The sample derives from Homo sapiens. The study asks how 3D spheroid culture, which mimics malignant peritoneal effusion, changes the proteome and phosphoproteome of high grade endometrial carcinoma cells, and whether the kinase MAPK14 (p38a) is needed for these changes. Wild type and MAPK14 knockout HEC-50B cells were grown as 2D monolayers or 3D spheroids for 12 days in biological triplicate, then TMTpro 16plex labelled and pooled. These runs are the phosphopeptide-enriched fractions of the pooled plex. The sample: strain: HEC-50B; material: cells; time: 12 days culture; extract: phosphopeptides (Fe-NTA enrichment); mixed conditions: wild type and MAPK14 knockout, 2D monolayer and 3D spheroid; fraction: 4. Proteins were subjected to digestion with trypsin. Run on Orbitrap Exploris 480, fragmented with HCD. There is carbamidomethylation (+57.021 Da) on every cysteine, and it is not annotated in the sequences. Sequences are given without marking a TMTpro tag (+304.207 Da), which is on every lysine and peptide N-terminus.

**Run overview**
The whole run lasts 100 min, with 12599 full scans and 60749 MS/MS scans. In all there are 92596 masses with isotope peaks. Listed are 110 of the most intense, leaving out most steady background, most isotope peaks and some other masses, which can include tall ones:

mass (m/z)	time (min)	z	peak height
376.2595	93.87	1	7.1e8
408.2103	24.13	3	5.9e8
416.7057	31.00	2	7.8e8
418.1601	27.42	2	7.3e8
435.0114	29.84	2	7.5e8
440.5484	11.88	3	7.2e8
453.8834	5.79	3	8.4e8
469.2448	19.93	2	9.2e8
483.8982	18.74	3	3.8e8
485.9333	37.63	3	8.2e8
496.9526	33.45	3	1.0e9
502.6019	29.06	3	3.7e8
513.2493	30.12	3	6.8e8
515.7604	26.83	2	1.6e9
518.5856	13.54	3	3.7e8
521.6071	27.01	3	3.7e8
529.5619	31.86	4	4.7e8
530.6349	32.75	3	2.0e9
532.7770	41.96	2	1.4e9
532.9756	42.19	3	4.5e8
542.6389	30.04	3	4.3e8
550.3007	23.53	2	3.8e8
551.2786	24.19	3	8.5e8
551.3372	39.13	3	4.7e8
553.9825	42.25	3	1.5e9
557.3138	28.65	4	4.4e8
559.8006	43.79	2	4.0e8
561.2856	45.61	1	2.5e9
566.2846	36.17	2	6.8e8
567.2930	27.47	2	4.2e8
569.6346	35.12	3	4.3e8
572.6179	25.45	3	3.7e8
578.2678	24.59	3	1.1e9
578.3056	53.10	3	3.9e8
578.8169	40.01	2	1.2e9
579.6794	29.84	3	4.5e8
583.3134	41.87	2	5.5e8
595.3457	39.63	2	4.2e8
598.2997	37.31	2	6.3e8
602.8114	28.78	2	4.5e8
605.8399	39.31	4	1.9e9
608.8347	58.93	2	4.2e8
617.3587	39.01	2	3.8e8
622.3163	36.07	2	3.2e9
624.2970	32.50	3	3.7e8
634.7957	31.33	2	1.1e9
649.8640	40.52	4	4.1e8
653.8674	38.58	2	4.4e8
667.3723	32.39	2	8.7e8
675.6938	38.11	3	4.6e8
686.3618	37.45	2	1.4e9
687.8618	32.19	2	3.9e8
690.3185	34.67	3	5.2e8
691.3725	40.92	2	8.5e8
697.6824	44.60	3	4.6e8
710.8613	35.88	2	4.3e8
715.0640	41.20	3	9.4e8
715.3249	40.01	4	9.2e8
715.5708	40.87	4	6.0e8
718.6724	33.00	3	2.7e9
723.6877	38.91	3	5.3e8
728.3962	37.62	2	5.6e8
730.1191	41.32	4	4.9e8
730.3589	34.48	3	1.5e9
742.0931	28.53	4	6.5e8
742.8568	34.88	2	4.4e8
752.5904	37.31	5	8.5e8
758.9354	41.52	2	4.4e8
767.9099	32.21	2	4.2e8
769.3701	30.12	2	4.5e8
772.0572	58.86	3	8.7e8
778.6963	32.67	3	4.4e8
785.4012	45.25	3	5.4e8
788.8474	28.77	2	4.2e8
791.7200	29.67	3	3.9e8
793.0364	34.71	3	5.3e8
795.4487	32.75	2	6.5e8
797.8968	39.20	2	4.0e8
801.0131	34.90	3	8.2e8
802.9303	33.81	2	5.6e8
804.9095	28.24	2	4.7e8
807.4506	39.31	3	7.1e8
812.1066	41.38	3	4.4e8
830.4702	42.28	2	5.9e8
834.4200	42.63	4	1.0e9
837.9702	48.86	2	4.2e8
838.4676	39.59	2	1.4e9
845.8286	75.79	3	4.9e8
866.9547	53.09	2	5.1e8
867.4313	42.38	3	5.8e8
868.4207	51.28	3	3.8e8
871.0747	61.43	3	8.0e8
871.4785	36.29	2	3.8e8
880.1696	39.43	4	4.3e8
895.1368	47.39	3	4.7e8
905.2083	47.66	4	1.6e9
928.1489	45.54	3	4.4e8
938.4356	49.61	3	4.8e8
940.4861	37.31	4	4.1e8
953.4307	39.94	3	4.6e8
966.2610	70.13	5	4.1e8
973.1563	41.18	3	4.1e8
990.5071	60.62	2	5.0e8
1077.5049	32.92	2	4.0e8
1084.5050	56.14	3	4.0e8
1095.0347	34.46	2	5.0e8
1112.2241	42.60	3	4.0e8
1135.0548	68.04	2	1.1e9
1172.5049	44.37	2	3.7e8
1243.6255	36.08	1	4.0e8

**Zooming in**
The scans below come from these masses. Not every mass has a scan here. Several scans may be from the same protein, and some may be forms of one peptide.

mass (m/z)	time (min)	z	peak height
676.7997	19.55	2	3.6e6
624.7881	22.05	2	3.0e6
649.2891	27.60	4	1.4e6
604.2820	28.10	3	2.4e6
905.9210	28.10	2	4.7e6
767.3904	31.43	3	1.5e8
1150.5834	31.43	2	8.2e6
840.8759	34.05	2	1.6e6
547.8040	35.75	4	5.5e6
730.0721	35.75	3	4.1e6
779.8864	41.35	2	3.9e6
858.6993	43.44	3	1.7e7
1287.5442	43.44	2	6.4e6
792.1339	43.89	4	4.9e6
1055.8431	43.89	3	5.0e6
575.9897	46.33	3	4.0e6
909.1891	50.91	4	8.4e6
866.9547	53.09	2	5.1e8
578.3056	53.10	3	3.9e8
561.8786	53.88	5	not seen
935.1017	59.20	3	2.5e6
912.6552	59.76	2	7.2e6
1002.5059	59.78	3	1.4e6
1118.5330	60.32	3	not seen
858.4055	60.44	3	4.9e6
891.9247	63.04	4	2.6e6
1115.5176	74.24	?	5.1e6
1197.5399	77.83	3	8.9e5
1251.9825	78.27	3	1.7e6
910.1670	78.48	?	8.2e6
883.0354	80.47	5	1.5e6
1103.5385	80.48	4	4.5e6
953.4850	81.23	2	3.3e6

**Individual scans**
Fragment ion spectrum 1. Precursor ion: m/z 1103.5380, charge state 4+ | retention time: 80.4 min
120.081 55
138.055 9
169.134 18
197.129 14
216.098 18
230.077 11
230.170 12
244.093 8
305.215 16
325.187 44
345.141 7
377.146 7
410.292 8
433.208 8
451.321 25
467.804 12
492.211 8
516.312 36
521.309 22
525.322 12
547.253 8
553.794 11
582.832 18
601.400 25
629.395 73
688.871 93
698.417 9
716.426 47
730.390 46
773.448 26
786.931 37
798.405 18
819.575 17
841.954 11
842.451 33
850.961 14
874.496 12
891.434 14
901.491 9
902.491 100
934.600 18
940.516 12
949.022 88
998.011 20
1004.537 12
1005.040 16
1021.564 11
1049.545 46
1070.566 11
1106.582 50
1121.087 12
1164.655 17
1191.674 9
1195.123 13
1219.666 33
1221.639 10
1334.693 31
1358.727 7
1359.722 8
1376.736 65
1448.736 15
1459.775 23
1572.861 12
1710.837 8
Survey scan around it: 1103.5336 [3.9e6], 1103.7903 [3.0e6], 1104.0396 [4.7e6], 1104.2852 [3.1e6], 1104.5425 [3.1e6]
Ions assigned:
* 120.081 = imm. F
* 169.134 = PV-CO internal
* 197.129 = PV internal
* 216.098 = SQ internal
* 230.077 = DN internal
* 244.093 = NE internal
* 305.215 = cleaved tag
* 325.187 = PVQ internal
* 345.141 = TNE internal
* 377.146 = DNF internal
* 410.292 = y4++
* 433.208 = FGLD internal
* 451.321 = y1+
* 467.804 = y5++
* 492.211 = FTNE internal
* 516.312 = b2+
* 525.322 = y6++
* 582.832 = y7++
* 601.400 = a3+
* 629.395 = b3+
* 688.871 = y9++
* 698.417 = b4-H2O+
* 716.426 = b4+
* 730.390 = y10-H3PO4++
* 773.448 = b5+
* 786.931 = y11-H3PO4++
* 819.575 = y4+
* 850.961 = y12-H3PO4++
* 874.496 = a6+
* 891.434 = y12-NH3++
* 902.491 = b6+
* 934.600 = y5+
* 949.022 = y14-H3PO4++
* 998.011 = y14++
* 1070.566 = y16-H3PO4++
* 1106.582 = b8+
* 1121.087 = y17-H3PO4++
* 1164.655 = y7+
* 1191.674 = a9+
* 1219.666 = b9+
* 1334.693 = b10+
* 1358.727 = y9-H2O+
* 1359.722 = y9-H2O+ isotope
* 1376.736 = y9+
* 1448.736 = b11+
* 1459.775 = y10-H3PO4+
* 1572.861 = y11-H3PO4+
* 1710.837 = b13+
Likeliest peptide: PNISGEFGLDNFDSQFTNEPVQLT[Phospho]PDDDDIVRK
Chance of being right: 0.99

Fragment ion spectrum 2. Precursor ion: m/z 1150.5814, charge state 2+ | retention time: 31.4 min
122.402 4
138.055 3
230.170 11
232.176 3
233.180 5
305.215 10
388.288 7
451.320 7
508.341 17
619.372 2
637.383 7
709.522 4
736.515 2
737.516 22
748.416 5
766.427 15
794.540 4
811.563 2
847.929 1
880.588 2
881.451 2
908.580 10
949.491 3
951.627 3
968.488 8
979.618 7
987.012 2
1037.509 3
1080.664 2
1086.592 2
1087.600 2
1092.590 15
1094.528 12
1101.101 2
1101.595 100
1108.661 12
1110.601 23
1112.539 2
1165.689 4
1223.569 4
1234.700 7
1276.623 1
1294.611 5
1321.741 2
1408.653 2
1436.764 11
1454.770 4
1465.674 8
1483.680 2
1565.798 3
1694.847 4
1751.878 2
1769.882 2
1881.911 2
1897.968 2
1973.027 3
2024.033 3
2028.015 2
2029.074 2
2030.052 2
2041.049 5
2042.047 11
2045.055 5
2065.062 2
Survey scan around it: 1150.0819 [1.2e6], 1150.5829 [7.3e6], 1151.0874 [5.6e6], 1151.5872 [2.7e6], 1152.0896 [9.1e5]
Ions assigned:
* 305.215 = cleaved tag
* 451.320 = y1+
* 508.341 = y2+
* 619.372 = y3-H2O+
* 637.383 = y3+
* 709.522 = a1+
* 737.516 = b1+
* 748.416 = y4-H2O+
* 766.427 = y4+
* 794.540 = b2+
* 847.929 = b11-H3PO4++
* 880.588 = a3+
* 881.451 = y5+
* 908.580 = b3+
* 951.627 = a4+
* 968.488 = y6+
* 979.618 = b4+
* 1037.509 = y7-H3PO4+
* 1080.664 = a5+
* 1094.528 = y8-H3PO4+
* 1101.595 = precursor-H3PO4++
* 1108.661 = b5+
* 1165.689 = b6+
* 1223.569 = y9-H3PO4+
* 1234.700 = b7-H3PO4+
* 1294.611 = y10-H3PO4+
* 1321.741 = b8-H3PO4+
* 1408.653 = y11-H3PO4+
* 1436.764 = b9-H3PO4+
* 1465.674 = y12-H3PO4+
* 1565.798 = b10-H3PO4+
* 1694.847 = b11-H3PO4+
* 1751.878 = b12-H3PO4+
Likeliest peptide: KGNAEGS[Phospho]SDEEGK
Chance of being right: 0.98

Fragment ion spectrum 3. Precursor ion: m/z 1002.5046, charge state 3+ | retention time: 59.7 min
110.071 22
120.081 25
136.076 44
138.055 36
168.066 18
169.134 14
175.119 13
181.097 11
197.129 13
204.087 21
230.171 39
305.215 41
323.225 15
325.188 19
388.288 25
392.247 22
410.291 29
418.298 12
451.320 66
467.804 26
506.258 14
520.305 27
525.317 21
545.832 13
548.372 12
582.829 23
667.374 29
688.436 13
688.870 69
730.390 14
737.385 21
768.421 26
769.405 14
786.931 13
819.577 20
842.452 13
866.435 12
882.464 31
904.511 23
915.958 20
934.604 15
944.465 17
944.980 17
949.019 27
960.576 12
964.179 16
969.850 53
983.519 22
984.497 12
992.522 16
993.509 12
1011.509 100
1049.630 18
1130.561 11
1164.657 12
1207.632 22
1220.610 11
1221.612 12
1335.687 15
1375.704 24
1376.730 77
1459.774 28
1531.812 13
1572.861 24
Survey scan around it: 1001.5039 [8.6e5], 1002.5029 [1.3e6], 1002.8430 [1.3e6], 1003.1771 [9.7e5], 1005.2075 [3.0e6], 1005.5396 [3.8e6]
Relative to scan 1, this peptide measures about 1405.63 Da lighter. Shared peaks include scan 1's y4++, y5+, y5++, y6++, y7+, y7++, y9+ and y9++.
Ions assigned:
* 120.081 = imm. F
* 169.134 = PV-CO internal
* 197.129 = PV internal
* 305.215 = cleaved tag
* 325.188 = PVQ internal
* 392.247 = b1+
* 410.291 = y4++
* 451.320 = y1+
* 467.804 = y5++
* 520.305 = b2+
* 525.317 = y6++
* 582.829 = y7++
* 667.374 = b3+
* 688.870 = y9++
* 730.390 = y10-H3PO4++
* 768.421 = b4+
* 786.931 = y11-H3PO4++
* 819.577 = y4+
* 882.464 = b5+
* 934.604 = y5+
* 949.019 = y14-H3PO4++
* 969.850 = precursor-H3PO4+++
* 983.519 = a6+
* 1011.509 = b6+
* 1049.630 = y6+
* 1164.657 = y7+
* 1207.632 = b8+
* 1335.687 = b9+
* 1376.730 = y9+
* 1459.774 = y10-H3PO4+
* 1531.812 = b11-H3PO4+
* 1572.861 = y11-H3PO4+
Likeliest peptide: SQFTNEPVQLT[Phospho]PDDDDIVRK
Chance of being right: 0.99

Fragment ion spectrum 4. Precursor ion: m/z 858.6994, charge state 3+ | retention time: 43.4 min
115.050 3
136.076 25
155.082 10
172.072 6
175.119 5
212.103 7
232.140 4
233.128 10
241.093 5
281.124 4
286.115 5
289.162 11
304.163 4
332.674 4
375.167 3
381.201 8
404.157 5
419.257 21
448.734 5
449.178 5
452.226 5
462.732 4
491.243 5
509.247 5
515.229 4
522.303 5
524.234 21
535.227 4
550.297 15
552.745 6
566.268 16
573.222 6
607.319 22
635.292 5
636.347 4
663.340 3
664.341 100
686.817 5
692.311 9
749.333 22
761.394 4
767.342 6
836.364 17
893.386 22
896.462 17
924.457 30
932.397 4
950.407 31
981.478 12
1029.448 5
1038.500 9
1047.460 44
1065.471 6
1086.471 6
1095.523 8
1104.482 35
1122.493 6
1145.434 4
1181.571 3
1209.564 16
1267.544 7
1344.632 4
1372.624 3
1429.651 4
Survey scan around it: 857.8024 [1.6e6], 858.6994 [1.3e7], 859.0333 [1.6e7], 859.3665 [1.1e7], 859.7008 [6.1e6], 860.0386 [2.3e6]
Ions assigned:
* 115.050 = GG internal
* 136.076 = imm. Y
* 155.082 = GP internal
* 172.072 = GN internal
* 175.119 = y1+
* 212.103 = GGP internal
* 232.140 = y2+
* 286.115 = GGGN internal
* 289.162 = y3+
* 375.167 = y9-H3PO4++
* 419.257 = b1+
* 452.226 = y4+
* 509.247 = y5+
* 522.303 = a2+
* 524.234 = y13-H3PO4++
* 550.297 = b2+
* 552.745 = y14-H3PO4++
* 566.268 = y6+
* 573.222 = y13++
* 607.319 = b3+
* 635.292 = y7-H3PO4+
* 636.347 = a4+
* 664.341 = b4+
* 692.311 = y8-H3PO4+
* 749.333 = y9-H3PO4+
* 761.394 = b5+
* 836.364 = y10-H3PO4+
* 893.386 = y11-H3PO4+
* 896.462 = a6+
* 924.457 = b6+
* 950.407 = y12-H3PO4+
* 981.478 = b7+
* 1038.500 = b8+
* 1047.460 = y13-H3PO4+
* 1095.523 = b9+
* 1104.482 = y14-H3PO4+
* 1145.434 = y13+
* 1181.571 = a10+
* 1209.564 = b10+
* 1267.544 = y15-H3PO4+
* 1344.632 = a11+
* 1372.624 = b11+
* 1429.651 = b12+
Likeliest peptide: NMGGPYGGGNYGPGGSGGS[Phospho]GGYGGR
Chance of being right: 0.98

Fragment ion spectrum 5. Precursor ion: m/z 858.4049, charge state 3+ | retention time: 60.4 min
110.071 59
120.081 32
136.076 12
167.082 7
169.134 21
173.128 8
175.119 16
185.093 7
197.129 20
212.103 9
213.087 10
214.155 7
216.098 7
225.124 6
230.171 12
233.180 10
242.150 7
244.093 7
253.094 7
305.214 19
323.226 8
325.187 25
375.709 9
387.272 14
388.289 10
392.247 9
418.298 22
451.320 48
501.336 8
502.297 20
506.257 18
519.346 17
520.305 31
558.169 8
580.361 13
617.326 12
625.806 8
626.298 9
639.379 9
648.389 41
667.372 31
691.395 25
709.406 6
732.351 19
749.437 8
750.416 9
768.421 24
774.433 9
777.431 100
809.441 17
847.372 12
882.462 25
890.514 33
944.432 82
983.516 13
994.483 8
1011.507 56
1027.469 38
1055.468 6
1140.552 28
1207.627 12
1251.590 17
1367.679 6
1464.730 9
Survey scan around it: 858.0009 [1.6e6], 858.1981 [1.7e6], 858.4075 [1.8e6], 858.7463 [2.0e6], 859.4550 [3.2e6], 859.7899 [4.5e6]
Compared with scan 3, the neutral mass is about 432.30 Da lighter. Recurring here: scan 3's b1+, b2+, b3+, b4+, b5+, b6+ and b8+. Shifted by that mass: scan 3's y4+ to 387.272 (y3+ here), y5+ to 502.297 (y4+ here), y6+ to 617.326 (y5+ here), y7+ to 732.351 (y6+ here), y9+ to 944.432 (y8+ here).
Ions assigned:
* 120.081 = imm. F
* 169.134 = PV-CO internal
* 175.119 = y1+
* 185.093 = PD-CO internal
* 197.129 = PV internal
* 213.087 = PD internal
* 214.155 = QL-CO internal
* 216.098 = TN internal
* 242.150 = QL internal
* 244.093 = NE internal
* 305.214 = cleaved tag
* 325.187 = PVQ internal
* 387.272 = y3+
* 392.247 = b1+
* 502.297 = y4+
* 520.305 = b2+
* 558.169 = PDDDD internal
* 617.326 = y5+
* 639.379 = a3+
* 667.372 = b3+
* 732.351 = y6+
* 750.416 = b4-H2O+
* 768.421 = b4+
* 847.372 = y7+
* 882.462 = b5+
* 944.432 = y8+
* 983.516 = a6+
* 994.483 = b6-NH3+
* 1011.507 = b6+
* 1027.469 = y17++
* 1140.552 = y10-H3PO4+
* 1207.627 = b8+
* 1367.679 = y12-H3PO4+
* 1464.730 = y13-H3PO4+
Likeliest peptide: SQFTNEPVQLT[Phospho]PDDDDIVR
Chance of being right: 0.99

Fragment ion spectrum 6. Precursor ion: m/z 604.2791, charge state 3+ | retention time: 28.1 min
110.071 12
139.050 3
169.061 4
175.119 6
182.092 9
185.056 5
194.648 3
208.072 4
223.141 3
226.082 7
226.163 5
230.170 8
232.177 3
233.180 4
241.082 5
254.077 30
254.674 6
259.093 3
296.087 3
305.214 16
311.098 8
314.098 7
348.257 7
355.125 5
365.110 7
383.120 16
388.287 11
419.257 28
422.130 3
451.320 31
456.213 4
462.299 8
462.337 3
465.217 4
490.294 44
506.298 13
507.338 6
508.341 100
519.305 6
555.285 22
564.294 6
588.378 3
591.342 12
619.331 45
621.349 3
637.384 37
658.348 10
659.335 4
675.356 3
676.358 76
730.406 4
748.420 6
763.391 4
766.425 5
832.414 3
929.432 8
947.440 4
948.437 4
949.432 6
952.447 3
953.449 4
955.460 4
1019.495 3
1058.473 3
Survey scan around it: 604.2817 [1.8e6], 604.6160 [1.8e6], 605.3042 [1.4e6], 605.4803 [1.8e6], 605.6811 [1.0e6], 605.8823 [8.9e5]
Against scan 2, this peptide measures about 489.33 Da lighter. Recurring here: scan 2's y1+, y2+, y3+ and y4+. Shifted by that mass: that scan's b3+ to 419.257 (b1+ here), b4+ to 490.294 (b2+ here), b5+ to 619.331 (b3+ here), b6+ to 676.358 (b4+ here).
Ions assigned:
* 226.163 = y1++
* 241.082 = EE-H2O internal
* 254.674 = y2++
* 259.093 = EE internal
* 305.214 = cleaved tag
* 419.257 = b1+
* 451.320 = y1+
* 462.299 = a2+
* 490.294 = b2+
* 508.341 = y2+
* 591.342 = a3+
* 619.331 = b3+
* 637.384 = y3+
* 658.348 = b4-H2O+
* 659.335 = b4-NH3+
* 676.358 = b4+
* 748.420 = y4-H2O+
* 763.391 = b5+
* 766.425 = y4+
* 832.414 = b6-H3PO4+
* 947.440 = b7-H3PO4+
* 948.437 = b7-H3PO4+ isotope
Likeliest peptide: NAEGSS[Phospho]DEEGK
Chance of being right: 0.85

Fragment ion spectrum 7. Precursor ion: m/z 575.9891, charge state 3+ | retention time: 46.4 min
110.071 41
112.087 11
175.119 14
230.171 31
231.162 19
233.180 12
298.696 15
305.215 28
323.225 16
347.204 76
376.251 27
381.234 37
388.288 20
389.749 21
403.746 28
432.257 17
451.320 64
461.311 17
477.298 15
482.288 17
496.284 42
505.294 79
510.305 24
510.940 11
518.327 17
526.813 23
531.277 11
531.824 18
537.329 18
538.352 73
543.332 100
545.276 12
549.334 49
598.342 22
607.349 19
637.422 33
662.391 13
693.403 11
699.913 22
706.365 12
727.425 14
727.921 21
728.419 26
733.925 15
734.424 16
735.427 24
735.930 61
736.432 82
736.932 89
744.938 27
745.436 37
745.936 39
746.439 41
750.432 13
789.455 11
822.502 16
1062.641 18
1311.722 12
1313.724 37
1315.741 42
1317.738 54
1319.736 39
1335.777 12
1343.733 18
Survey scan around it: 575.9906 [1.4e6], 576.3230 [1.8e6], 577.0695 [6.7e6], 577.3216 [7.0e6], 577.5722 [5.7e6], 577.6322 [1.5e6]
Ions assigned:
* 112.087 = imm. R-NH3
* 231.162 = b1++
* 305.215 = cleaved tag
* 347.204 = b3-H3PO4++
* 403.746 = b4-H3PO4++
* 432.257 = b5-H3PO4++
* 451.320 = y1+
* 496.284 = b6-H3PO4++
* 538.352 = y2+
* 543.332 = precursor-H3PO4+++
* 545.276 = b6++
* 607.349 = b2-NH3+
* 637.422 = y3+
* 693.403 = b3-H3PO4+
* 822.502 = y5+
Likeliest peptide: RYS[Phospho]LGQVSK
Chance of being right: 0.99

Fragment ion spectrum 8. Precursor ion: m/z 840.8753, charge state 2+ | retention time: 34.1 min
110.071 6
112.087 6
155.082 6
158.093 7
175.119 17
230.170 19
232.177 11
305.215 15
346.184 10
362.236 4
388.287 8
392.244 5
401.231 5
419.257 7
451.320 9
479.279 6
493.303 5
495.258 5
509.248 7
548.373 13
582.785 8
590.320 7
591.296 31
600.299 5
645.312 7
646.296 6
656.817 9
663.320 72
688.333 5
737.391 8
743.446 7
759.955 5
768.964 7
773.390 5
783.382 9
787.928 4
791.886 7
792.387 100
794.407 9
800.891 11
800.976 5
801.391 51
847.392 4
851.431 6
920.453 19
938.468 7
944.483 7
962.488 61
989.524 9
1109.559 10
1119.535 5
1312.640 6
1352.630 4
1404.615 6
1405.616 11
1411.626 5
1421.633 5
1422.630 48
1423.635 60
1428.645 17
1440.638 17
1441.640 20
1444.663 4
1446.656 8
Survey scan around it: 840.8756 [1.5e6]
Ions assigned:
* 112.087 = imm. R-NH3
* 158.093 = y1-NH3+
* 175.119 = y1+
* 305.215 = cleaved tag
* 346.184 = y4+
* 362.236 = b1+
* 419.257 = b2+
* 509.248 = y5+
* 590.320 = b4+
* 646.296 = y7-NH3+
* 663.320 = y7+
* 737.391 = b5+
* 791.886 = precursor-H3PO4++
* 794.407 = b6+
* 851.431 = b7+
* 920.453 = b8-H3PO4+
Likeliest peptide: GGGNFGGS[Phospho]PGYGGGR
Chance of being right: 0.99

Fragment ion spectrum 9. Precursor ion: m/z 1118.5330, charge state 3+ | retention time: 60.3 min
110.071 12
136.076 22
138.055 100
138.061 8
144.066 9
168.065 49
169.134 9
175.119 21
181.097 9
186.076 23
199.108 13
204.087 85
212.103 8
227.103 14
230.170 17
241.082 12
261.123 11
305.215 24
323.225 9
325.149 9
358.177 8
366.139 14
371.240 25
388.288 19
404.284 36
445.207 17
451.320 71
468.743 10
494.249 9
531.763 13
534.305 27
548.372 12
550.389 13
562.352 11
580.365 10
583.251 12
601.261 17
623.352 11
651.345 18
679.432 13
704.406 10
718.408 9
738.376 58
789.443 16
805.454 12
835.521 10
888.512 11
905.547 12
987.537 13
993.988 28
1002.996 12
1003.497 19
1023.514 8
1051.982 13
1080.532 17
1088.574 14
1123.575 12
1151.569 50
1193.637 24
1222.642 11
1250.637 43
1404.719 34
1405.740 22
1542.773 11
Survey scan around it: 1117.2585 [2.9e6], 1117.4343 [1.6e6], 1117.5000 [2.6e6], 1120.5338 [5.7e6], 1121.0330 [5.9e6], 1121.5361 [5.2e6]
Ions assigned:
* 136.076 = imm. Y
* 175.119 = y1+
* 305.215 = cleaved tag
* 358.177 = PPY internal
* 371.240 = y3+
* 404.284 = b1+
* 445.207 = PPYS internal
* 534.305 = y4+
* 623.352 = a3+
* 651.345 = b3+
* 704.406 = y6+
* 738.376 = b4+
* 805.454 = y7+
* 1002.996 = y18-H3PO4++
* 1003.497 = y18-H3PO4++ isotope
* 1023.514 = b7+
* 1051.982 = y18++
* 1080.532 = b8+
* 1123.575 = a9+
* 1151.569 = b9+
* 1193.637 = y10+
* 1222.642 = a10+
* 1250.637 = b10+
* 1404.719 = y12+
Likeliest peptide: VSCSPTSGAVPPYSSS[Phospho]PNPYQTAVYPVR with an M+1 precursor
Chance of being right: 0.65
Close rivals: VSCSPTSGAVPPYSS[Phospho]SPNPYQTAVYPVR with an M+1 precursor (0.15); VSCSPTSGAVPPYS[Phospho]SSPNPYQTAVYPVR with an M+1 precursor (0.15)

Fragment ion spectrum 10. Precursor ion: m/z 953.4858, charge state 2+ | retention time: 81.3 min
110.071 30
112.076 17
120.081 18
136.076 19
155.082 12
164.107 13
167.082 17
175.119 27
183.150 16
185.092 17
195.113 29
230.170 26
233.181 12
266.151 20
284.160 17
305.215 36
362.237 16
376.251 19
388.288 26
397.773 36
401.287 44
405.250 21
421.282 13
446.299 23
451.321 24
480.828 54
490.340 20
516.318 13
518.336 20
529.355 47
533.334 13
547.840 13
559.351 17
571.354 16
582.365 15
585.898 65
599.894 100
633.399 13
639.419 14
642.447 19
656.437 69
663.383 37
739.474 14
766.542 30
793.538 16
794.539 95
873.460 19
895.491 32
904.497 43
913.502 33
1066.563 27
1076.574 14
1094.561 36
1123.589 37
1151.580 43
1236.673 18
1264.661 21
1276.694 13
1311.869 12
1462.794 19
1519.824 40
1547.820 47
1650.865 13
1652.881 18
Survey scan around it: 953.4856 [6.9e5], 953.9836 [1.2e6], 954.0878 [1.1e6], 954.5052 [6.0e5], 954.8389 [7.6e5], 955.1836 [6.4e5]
Ions assigned:
* 120.081 = imm. F
* 175.119 = y1+
* 305.215 = cleaved tag
* 376.251 = b1+
* 401.287 = y3+
* 516.318 = y4+
* 663.383 = y5+
* 904.497 = precursor-H3PO4++
* 1076.574 = y9+
* 1276.694 = y11+
Likeliest peptide: ASS[Phospho]SLGLQDFDLLR
Chance of being right: 0.70
Close rivals: AS[Phospho]SSLGLQDFDLLR (0.15)

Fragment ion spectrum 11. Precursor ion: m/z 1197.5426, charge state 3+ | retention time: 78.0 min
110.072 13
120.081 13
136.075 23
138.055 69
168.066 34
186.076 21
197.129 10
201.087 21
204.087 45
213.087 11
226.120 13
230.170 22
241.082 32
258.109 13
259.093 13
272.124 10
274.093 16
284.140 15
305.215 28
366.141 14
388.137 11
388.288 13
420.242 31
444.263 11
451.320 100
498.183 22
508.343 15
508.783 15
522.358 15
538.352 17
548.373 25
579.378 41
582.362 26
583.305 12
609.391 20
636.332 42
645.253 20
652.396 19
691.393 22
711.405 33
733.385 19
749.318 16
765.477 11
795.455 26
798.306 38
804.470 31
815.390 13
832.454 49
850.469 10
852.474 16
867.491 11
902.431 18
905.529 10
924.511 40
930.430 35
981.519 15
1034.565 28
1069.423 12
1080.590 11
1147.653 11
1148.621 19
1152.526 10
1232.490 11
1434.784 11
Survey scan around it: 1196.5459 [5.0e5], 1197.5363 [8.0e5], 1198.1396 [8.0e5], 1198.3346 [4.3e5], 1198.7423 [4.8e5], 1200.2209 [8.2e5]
Ions assigned:
* 136.075 = imm. Y
* 272.124 = AEA internal
* 305.215 = cleaved tag
* 451.320 = y1+
* 582.362 = y2+
* 583.305 = b2+
* 711.405 = y3+
* 815.390 = b4-H3PO4+
* 850.469 = y5-NH3+
* 867.491 = y5+
* 902.431 = b5-H3PO4+
* 924.511 = y6+
* 1069.423 = b6-H2O+
* 1152.526 = b7-H3PO4+
* 1232.490 = b7-H2O+
Likeliest peptide: YDS[Phospho]YSSYCNAVAEAEIEAEEGGVEMK with an M+1 precursor
Chance of being right: 0.60
Close rivals: YDSYS[Phospho]SYCNAVAEAEIEAEEGGVEMK with an M+1 precursor (0.25)

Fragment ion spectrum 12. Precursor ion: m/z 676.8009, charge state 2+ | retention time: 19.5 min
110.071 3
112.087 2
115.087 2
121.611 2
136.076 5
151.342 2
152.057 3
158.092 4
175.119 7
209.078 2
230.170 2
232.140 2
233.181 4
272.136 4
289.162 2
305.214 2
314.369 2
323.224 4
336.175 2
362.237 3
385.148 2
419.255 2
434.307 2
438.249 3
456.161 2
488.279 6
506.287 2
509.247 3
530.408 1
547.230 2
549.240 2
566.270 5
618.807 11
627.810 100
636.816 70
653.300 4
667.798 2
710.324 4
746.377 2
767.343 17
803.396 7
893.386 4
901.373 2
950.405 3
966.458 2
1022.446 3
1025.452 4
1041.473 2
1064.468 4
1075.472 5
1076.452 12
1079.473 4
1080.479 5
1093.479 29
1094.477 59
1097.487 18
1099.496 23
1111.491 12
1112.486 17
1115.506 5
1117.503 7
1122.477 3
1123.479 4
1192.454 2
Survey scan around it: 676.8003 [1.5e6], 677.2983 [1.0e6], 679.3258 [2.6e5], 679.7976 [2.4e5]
Against scan 4, this peptide measures about 1221.49 Da lighter. Recurring here: that scan's y1+, y2+, y3+, y5+ and y6+.
Ions assigned:
* 112.087 = imm. R-NH3
* 136.076 = imm. Y
* 158.092 = y1-NH3+
* 175.119 = y1+
* 232.140 = y2+
* 272.136 = y3-NH3+
* 289.162 = y3+
* 305.214 = cleaved tag
* 362.237 = b1+
* 419.255 = b2+
* 488.279 = b3-H3PO4+
* 509.247 = y5+
* 549.240 = y6-NH3+
* 566.270 = y6+
* 627.810 = precursor-H3PO4++
* 653.300 = y7+
* 667.798 = precursor-H2O++
* 710.324 = y8+
* 746.377 = b7-H3PO4+
* 767.343 = y9+
* 803.396 = b8-H3PO4+
* 893.386 = y11-H3PO4+
* 901.373 = b8+
* 966.458 = b9-H3PO4+
Likeliest peptide: GGS[Phospho]GGSGGYGGR
Chance of being right: 0.99

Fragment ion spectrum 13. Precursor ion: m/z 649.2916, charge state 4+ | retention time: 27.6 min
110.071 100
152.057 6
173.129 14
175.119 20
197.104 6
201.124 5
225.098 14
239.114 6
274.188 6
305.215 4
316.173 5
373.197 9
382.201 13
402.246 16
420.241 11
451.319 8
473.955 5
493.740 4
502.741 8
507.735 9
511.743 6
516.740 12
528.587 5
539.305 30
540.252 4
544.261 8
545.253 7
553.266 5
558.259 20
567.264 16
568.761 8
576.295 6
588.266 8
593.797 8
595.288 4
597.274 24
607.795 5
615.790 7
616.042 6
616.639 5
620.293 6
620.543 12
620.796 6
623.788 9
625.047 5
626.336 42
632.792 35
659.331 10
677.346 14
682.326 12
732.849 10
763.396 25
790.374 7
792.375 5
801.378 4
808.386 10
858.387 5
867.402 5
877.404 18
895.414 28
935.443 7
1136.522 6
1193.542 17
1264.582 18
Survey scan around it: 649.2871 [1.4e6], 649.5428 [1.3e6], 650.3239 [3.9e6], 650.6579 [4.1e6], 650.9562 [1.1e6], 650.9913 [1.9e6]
Ions assigned:
* 110.071 = imm. H
* 173.129 = TV-CO internal
* 175.119 = y1+
* 197.104 = SH-CO internal
* 201.124 = TV internal
* 225.098 = SH internal
* 239.114 = HT internal
* 274.188 = y2+
* 305.215 = cleaved tag
* 373.197 = y6-H2O++
* 382.201 = y6++
* 402.246 = y3+
* 420.241 = b1+
* 502.741 = y9-H2O++
* 511.743 = y9++
* 516.740 = b7-H3PO4++
* 539.305 = y4+
* 540.252 = y10++
* 567.264 = b8-H3PO4++
* 568.761 = y11++
* 576.295 = b3-H3PO4+
* 588.266 = y12-H2O++
* 597.274 = y12++
* 623.788 = y13-H2O++
* 626.336 = y5+
* 632.792 = y13++
* 677.346 = b4-H3PO4+
* 682.326 = y14++
* 732.849 = y15++
* 763.396 = y6+
* 792.375 = y16-H2O++
* 801.378 = y16++
* 808.386 = b5-H3PO4+
* 895.414 = b6-H3PO4+
* 935.443 = y8+
* 1136.522 = y11+
* 1193.542 = y12+
* 1264.582 = y13+
Likeliest peptide: DSS[Phospho]TMSHTVAGGGSGDHSHQVR
Chance of being right: 0.35
Close rivals: DS[Phospho]STMSHTVAGGGSGDHSHQVR (0.30); DSSTMS[Phospho]HTVAGGGSGDHSHQVR (0.15); DSST[Phospho]MSHTVAGGGSGDHSHQVR (0.15)

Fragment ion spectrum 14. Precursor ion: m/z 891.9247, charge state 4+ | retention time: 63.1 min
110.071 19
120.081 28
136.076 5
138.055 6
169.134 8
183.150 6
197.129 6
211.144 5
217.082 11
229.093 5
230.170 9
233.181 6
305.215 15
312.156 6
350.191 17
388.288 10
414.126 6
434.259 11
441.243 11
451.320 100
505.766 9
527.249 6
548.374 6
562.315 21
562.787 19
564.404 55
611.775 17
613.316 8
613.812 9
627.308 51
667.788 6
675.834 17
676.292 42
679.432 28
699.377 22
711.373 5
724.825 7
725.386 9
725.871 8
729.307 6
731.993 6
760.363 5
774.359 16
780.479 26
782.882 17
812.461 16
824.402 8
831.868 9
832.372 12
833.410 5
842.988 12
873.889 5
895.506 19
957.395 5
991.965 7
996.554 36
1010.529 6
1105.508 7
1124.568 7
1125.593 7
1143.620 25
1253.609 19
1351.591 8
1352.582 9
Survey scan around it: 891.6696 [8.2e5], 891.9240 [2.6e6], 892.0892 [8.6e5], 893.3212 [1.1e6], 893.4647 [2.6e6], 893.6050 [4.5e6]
Ions assigned:
* 110.071 = imm. H
* 120.081 = imm. F
* 169.134 = PV-CO internal
* 197.129 = PV internal
* 217.082 = DT internal
* 229.093 = NN internal
* 305.215 = cleaved tag
* 312.156 = PVD internal
* 350.191 = b3++
* 434.259 = b1+
* 441.243 = b5-H3PO4++
* 451.320 = y1+
* 505.766 = b6-H3PO4++
* 527.249 = PVDTN internal
* 562.315 = b2+
* 562.787 = b7-H3PO4++
* 564.404 = y2+
* 611.775 = b7++
* 627.308 = b8-H3PO4++
* 667.788 = b8-NH3++
* 675.834 = b9-H3PO4++
* 676.292 = b8++
* 679.432 = y3+
* 699.377 = b3+
* 724.825 = b9++
* 774.359 = b10++
* 780.479 = y4+
* 782.882 = b11-H3PO4++
* 812.461 = b4+
* 831.868 = b11++
* 832.372 = b11++ isotope
* 833.410 = b12-H3PO4++
* 873.889 = b12-NH3++
* 895.506 = y5+
* 996.554 = y6+
* 1010.529 = b6-H3PO4+
* 1105.508 = b17-H3PO4++
* 1124.568 = b7-H3PO4+
* 1143.620 = y7+
* 1253.609 = b8-H3PO4+
* 1351.591 = b8+
Likeliest peptide: EQHLS[Phospho]ENEPVDTNSDNNLFTDTDLK with an M+1 precursor
Chance of being right: 0.95

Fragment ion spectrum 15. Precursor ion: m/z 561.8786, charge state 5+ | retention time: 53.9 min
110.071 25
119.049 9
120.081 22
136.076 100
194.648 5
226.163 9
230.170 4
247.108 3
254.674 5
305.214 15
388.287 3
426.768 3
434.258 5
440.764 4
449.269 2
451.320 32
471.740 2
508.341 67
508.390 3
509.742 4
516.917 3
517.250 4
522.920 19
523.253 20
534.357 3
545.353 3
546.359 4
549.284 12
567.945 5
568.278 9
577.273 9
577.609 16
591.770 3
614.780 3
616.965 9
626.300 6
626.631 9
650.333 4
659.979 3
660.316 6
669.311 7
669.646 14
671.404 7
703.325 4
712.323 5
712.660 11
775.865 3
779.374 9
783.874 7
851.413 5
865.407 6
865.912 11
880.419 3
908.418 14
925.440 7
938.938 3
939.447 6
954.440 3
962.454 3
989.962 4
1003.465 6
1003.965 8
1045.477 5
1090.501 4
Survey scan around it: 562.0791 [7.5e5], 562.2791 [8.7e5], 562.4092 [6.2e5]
Ions assigned:
* 110.071 = imm. H
* 120.081 = imm. F
* 136.076 = imm. Y
* 226.163 = y1++
* 254.674 = y2++
* 305.214 = cleaved tag
* 434.258 = b1+
* 451.320 = y1+
* 508.341 = y2+
* 517.250 = EHHL internal
* 522.920 = b10+++
* 523.253 = b10+++ isotope
* 549.284 = b2+
* 577.273 = b11+++
* 577.609 = b11+++ isotope
* 591.770 = b7++
* 626.300 = b12+++
* 626.631 = b12+++ isotope
* 650.333 = b3+
* 669.311 = b13+++
* 669.646 = b13+++ isotope
* 671.404 = y3+
* 712.323 = b14+++
* 712.660 = b14+++ isotope
* 779.374 = b4+
* 783.874 = b10++
* 865.407 = b11++
* 865.912 = b11++ isotope
* 880.419 = a5+
* 908.418 = b5+
* 938.938 = b12++
* 1003.465 = b13++
* 1003.965 = b13++ isotope
* 1045.477 = b6+
Likeliest peptide: EDTEEHHLRDYFEEYGK
Chance of being right: 0.99

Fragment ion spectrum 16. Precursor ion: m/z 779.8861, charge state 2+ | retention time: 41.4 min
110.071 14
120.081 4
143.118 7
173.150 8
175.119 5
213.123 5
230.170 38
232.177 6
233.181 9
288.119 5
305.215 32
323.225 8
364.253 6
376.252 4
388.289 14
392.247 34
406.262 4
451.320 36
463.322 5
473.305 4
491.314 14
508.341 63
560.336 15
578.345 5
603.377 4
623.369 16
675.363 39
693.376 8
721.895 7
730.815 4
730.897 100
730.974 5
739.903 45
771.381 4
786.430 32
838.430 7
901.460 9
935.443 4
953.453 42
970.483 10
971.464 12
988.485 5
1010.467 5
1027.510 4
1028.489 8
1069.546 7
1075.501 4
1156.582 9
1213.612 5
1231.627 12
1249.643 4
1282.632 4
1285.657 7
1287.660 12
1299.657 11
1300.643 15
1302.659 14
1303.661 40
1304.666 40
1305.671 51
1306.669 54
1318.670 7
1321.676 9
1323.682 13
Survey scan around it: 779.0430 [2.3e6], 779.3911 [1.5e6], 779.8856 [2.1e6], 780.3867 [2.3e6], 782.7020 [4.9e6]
Ions assigned:
* 305.215 = cleaved tag
* 364.253 = a1+
* 392.247 = b1+
* 451.320 = y1+
* 463.322 = a2+
* 473.305 = b2-H2O+
* 491.314 = b2+
* 508.341 = y2+
* 560.336 = b3-H3PO4+
* 623.369 = y3+
* 675.363 = b4-H3PO4+
* 730.897 = precursor-H3PO4++
* 786.430 = y4+
* 838.430 = b5-H3PO4+
* 901.460 = y5+
* 953.453 = b6-H3PO4+
* 970.483 = y6-H3PO4+
* 1010.467 = b7-H3PO4+
* 1069.546 = y7-H3PO4+
Likeliest peptide: SVS[Phospho]DYDGK
Chance of being right: 0.99

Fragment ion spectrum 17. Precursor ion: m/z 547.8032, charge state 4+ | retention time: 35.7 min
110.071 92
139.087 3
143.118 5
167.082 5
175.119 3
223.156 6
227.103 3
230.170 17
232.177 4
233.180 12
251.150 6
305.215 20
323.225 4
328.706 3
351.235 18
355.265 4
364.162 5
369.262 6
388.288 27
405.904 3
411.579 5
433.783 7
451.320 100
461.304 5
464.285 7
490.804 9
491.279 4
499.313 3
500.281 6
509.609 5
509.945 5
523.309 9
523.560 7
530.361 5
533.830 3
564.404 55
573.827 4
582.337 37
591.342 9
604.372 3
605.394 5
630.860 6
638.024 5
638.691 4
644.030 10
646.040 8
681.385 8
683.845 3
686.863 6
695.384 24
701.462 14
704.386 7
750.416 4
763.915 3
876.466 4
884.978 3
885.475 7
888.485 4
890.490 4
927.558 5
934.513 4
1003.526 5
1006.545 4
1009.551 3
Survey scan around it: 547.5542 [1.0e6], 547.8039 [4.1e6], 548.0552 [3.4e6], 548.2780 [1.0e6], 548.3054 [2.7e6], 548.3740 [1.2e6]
Ions assigned:
* 110.071 = imm. H
* 223.156 = HL-CO internal
* 227.103 = PE internal
* 251.150 = HL internal
* 305.215 = cleaved tag
* 351.235 = y3++
* 364.162 = PEH internal
* 369.262 = b1++
* 433.783 = b2++
* 451.320 = y1+
* 464.285 = y5++
* 490.804 = b3++
* 523.309 = precursor-H3PO4++++
* 523.560 = precursor-H3PO4++++ isotope
* 564.404 = y2+
* 582.337 = b5-H3PO4++
* 630.860 = b6-H3PO4++
* 695.384 = b7-H3PO4++
* 701.462 = y3+
* 763.915 = b8-H3PO4++
* 927.558 = y5+
Likeliest peptide: KENNS[Phospho]PEHLK
Chance of being right: 0.99

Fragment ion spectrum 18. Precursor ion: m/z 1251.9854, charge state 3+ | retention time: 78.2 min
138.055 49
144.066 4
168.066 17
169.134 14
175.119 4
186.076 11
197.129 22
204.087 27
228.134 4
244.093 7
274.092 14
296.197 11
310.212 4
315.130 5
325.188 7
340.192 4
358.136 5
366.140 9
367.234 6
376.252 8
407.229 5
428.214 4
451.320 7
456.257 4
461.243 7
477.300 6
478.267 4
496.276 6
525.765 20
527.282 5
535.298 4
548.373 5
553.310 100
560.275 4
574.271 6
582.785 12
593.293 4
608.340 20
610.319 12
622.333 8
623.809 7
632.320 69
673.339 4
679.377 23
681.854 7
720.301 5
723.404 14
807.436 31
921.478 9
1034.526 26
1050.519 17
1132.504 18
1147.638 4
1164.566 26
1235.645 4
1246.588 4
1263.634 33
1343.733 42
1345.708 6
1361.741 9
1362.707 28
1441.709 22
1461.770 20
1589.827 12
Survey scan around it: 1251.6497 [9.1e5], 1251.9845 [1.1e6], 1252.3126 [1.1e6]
Ions assigned: -
Likeliest peptide: not identified

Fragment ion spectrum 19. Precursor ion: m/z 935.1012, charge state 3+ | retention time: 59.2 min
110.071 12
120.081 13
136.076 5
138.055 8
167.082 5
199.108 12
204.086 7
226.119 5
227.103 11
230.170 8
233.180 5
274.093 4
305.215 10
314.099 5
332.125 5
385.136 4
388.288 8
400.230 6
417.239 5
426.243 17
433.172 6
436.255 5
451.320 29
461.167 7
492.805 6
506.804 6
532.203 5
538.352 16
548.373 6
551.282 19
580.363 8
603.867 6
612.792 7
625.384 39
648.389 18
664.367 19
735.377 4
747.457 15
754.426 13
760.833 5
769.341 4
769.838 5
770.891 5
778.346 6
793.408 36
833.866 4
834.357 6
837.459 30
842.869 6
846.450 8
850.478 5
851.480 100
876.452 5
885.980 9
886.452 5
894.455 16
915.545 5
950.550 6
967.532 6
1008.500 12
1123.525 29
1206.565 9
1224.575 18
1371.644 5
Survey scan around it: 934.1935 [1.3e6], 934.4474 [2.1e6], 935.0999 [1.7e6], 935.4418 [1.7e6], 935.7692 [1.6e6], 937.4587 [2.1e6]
Ions assigned:
* 120.081 = imm. F
* 199.108 = PE-CO internal
* 227.103 = PE internal
* 305.215 = cleaved tag
* 417.239 = y5-H2O++
* 426.243 = y5++
* 436.255 = b1+
* 451.320 = y1+
* 538.352 = y2+
* 551.282 = b2+
* 625.384 = y3+
* 664.367 = b3+
* 754.426 = y4+
* 793.408 = b4+
* 851.480 = y5+
* 876.452 = b5-H2O+
* 894.455 = b5+
* 950.550 = y6+
* 1008.500 = b6+
* 1123.525 = b7+
* 1206.565 = b8-H2O+
* 1224.575 = b8+
* 1371.644 = b9+
Likeliest peptide: MDIETNDTFS[Phospho]DEAVPESSK
Chance of being right: 0.99

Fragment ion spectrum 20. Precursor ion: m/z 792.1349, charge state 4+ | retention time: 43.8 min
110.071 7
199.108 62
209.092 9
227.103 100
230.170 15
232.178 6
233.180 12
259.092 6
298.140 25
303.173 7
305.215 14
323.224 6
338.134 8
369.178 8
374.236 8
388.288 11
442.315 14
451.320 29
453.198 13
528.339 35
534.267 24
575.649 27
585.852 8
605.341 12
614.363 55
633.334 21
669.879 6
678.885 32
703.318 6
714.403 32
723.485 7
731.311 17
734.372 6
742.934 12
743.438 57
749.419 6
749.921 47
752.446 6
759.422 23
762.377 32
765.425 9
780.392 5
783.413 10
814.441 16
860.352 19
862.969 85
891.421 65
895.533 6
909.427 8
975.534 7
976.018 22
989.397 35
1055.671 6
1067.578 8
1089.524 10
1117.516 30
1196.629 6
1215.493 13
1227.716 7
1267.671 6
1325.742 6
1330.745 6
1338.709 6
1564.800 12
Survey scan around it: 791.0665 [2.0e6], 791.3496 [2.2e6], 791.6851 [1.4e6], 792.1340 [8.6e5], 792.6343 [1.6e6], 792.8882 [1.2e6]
Ions assigned:
* 199.108 = EP-CO internal
* 209.092 = EP-H2O internal
* 227.103 = EP internal
* 259.092 = EE internal
* 298.140 = PEA internal
* 305.215 = cleaved tag
* 369.178 = PEAA internal
* 442.315 = y2++
* 451.320 = y1+
* 453.198 = EPEP internal
* 528.339 = y4++
* 534.267 = b2-H3PO4+
* 575.649 = y11+++
* 585.852 = y5++
* 614.363 = y6++
* 633.334 = b3-H3PO4+
* 669.879 = y7-H2O++
* 678.885 = y7++
* 703.318 = a3+
* 714.403 = y8++
* 731.311 = b3+
* 749.921 = y9++
* 762.377 = b4-H3PO4+
* 814.441 = y10++
* 860.352 = b4+
* 862.969 = y11++
* 891.421 = b5-H3PO4+
* 976.018 = y13++
* 989.397 = b5+
* 1055.671 = y4+
* 1117.516 = b7-H3PO4+
* 1215.493 = b7+
* 1227.716 = y6+
Likeliest peptide: S[Phospho]CVEEPEPEPEAAEGDGDKK
Chance of being right: 0.99

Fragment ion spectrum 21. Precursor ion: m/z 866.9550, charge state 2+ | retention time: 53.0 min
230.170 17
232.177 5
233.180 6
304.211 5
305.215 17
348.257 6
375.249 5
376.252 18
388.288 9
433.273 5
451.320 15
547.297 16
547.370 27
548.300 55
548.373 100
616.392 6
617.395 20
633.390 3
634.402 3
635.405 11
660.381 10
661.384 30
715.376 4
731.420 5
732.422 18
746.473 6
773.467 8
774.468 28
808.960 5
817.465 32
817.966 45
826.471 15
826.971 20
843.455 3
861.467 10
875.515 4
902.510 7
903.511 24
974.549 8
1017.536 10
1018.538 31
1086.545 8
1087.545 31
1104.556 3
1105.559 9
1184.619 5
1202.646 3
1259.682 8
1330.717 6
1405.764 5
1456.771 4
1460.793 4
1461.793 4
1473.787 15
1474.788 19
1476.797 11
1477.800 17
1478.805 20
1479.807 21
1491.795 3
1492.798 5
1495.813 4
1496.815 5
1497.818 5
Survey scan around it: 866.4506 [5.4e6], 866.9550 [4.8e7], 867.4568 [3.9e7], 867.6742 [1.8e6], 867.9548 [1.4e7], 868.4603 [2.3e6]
Ions assigned:
* 305.215 = cleaved tag
* 348.257 = a1+
* 376.252 = b1+
* 433.273 = b2+
* 451.320 = y1+
* 548.300 = b3+
* 548.373 = y2+
* 617.395 = y3-H3PO4+
* 633.390 = a4+
* 661.384 = b4+
* 715.376 = y3+
* 732.422 = y4-H3PO4+
* 746.473 = a5+
* 774.468 = b5+
* 817.966 = precursor-H3PO4++
* 861.467 = y5-H3PO4+
* 875.515 = a6+
* 903.511 = b6+
* 974.549 = y6-H3PO4+
* 1018.538 = b7+
* 1184.619 = b9-H3PO4+
* 1259.682 = y9-H3PO4+
Likeliest peptide: AGDLLEDS[Phospho]PK
Chance of being right: 0.99

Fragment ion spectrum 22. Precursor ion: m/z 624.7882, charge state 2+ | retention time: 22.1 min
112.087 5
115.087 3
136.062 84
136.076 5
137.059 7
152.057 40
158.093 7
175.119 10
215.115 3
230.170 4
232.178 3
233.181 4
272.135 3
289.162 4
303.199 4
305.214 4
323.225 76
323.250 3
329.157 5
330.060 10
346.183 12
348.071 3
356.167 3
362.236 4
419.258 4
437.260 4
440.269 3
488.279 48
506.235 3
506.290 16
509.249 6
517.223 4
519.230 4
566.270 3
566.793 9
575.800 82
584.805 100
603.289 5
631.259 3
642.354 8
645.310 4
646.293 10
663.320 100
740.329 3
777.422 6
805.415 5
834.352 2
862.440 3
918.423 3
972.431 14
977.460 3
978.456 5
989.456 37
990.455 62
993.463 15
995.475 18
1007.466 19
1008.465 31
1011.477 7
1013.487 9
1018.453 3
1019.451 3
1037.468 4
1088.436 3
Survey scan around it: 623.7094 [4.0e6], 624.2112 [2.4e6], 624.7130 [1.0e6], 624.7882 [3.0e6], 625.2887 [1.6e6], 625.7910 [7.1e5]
Against scan 8, this peptide measures about 432.17 Da lighter. Shared peaks include scan 8's b1+, b2+, y1+, y4+, y5+ and y7+.
Ions assigned:
* 112.087 = imm. R-NH3
* 136.076 = imm. Y
* 158.093 = y1-NH3+
* 175.119 = y1+
* 215.115 = y2-NH3+
* 272.135 = y3-NH3+
* 289.162 = y3+
* 305.214 = cleaved tag
* 329.157 = y4-NH3+
* 346.183 = y4+
* 362.236 = b1+
* 419.258 = b2+
* 488.279 = b3-H3PO4+
* 509.249 = y5+
* 566.270 = y6+
* 575.800 = precursor-H3PO4++
* 642.354 = b5-H3PO4+
* 646.293 = y7-NH3+
* 663.320 = y7+
* 740.329 = b5+
* 805.415 = b6-H3PO4+
* 862.440 = b7-H3PO4+
Likeliest peptide: GGS[Phospho]PGYGGGR
Chance of being right: 0.99

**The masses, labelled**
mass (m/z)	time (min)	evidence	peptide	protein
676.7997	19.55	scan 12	GGS[Phospho]GGSGGYGGR	HNRNPA2B1
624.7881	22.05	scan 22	GGS[Phospho]PGYGGGR	HNRNPA2B1
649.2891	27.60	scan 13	DSS[Phospho]TMSHTVAGGGSGDHSHQVR (site uncertain)	PRKCI
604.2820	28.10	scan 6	NAEGSS[Phospho]DEEGK	HDGF
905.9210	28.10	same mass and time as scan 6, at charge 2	NAEGSS[Phospho]DEEGK	HDGF
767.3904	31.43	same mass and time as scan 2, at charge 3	KGNAEGS[Phospho]SDEEGK	HDGF
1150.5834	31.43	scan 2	KGNAEGS[Phospho]SDEEGK	HDGF
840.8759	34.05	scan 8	GGGNFGGS[Phospho]PGYGGGR	HNRNPA2B1
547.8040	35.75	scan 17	KENNS[Phospho]PEHLK	BRCA1
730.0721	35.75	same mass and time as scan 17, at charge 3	KENNS[Phospho]PEHLK	BRCA1
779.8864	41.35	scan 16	SVS[Phospho]DYDGK	P4HB
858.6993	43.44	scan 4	NMGGPYGGGNYGPGGSGGS[Phospho]GGYGGR	HNRNPA2B1
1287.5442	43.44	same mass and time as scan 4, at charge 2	NMGGPYGGGNYGPGGSGGS[Phospho]GGYGGR	HNRNPA2B1
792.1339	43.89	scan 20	S[Phospho]CVEEPEPEPEAAEGDGDKK	HDGF
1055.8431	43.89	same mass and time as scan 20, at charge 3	S[Phospho]CVEEPEPEPEAAEGDGDKK	HDGF
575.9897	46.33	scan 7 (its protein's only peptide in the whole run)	RYS[Phospho]LGQVSK	VEPH1 (rests on one peptide)
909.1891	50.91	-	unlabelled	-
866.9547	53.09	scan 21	AGDLLEDS[Phospho]PK	HDGF
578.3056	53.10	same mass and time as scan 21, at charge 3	AGDLLEDS[Phospho]PK	HDGF
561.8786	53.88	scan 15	EDTEEHHLRDYFEEYGK	HNRNPA2B1
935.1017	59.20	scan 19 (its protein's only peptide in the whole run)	MDIETNDTFS[Phospho]DEAVPESSK	NBN (rests on one peptide)
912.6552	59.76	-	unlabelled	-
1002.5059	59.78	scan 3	SQFTNEPVQLT[Phospho]PDDDDIVRK	PRKCI
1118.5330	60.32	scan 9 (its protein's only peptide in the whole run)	VSCSPTSGAVPPYSSS[Phospho]PNPYQTAVYPVR with an M+1 precursor (site uncertain)	FAM168B (rests on one peptide)
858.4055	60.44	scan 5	SQFTNEPVQLT[Phospho]PDDDDIVR	PRKCI
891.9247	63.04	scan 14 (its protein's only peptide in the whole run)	EQHLS[Phospho]ENEPVDTNSDNNLFTDTDLK with an M+1 precursor	NBN (rests on one peptide)
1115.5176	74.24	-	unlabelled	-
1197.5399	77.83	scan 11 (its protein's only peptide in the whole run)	YDS[Phospho]YSSYCNAVAEAEIEAEEGGVEMK with an M+1 precursor (site uncertain)	SLC20A2 (rests on one peptide)
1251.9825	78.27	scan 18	unlabelled	-
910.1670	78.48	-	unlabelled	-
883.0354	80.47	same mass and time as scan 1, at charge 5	PNISGEFGLDNFDSQFTNEPVQLT[Phospho]PDDDDIVRK	PRKCI
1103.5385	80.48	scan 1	PNISGEFGLDNFDSQFTNEPVQLT[Phospho]PDDDDIVRK	PRKCI
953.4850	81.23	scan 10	ASS[Phospho]SLGLQDFDLLR (site uncertain)	PRKCI

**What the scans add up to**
- Scans 1, 3, 5, 10 and 13: 5 peptides of Protein kinase C iota type (PRKCI, P41743). These scans cover residues 6-27, 245-258 and 541-573 of its 596 residues.
- Scans 2, 6, 20 and 21: 4 peptides of Hepatoma-derived growth factor (HDGF, P51858). These scans cover residues 107-138 and 158-167 of its 240 residues.
- Scans 4, 8, 12, 15 and 22: 5 peptides of Heterogeneous nuclear ribonucleoproteins A2/B1 (HNRNPA2B1, P22626). These scans cover residues 121-137, 252-266 and 326-350 of its 353 residues.
- Scans 14 and 19: 2 peptides of Nibrin (NBN, O60934). These scans cover residues 505-529 and 595-613 of its 754 residues.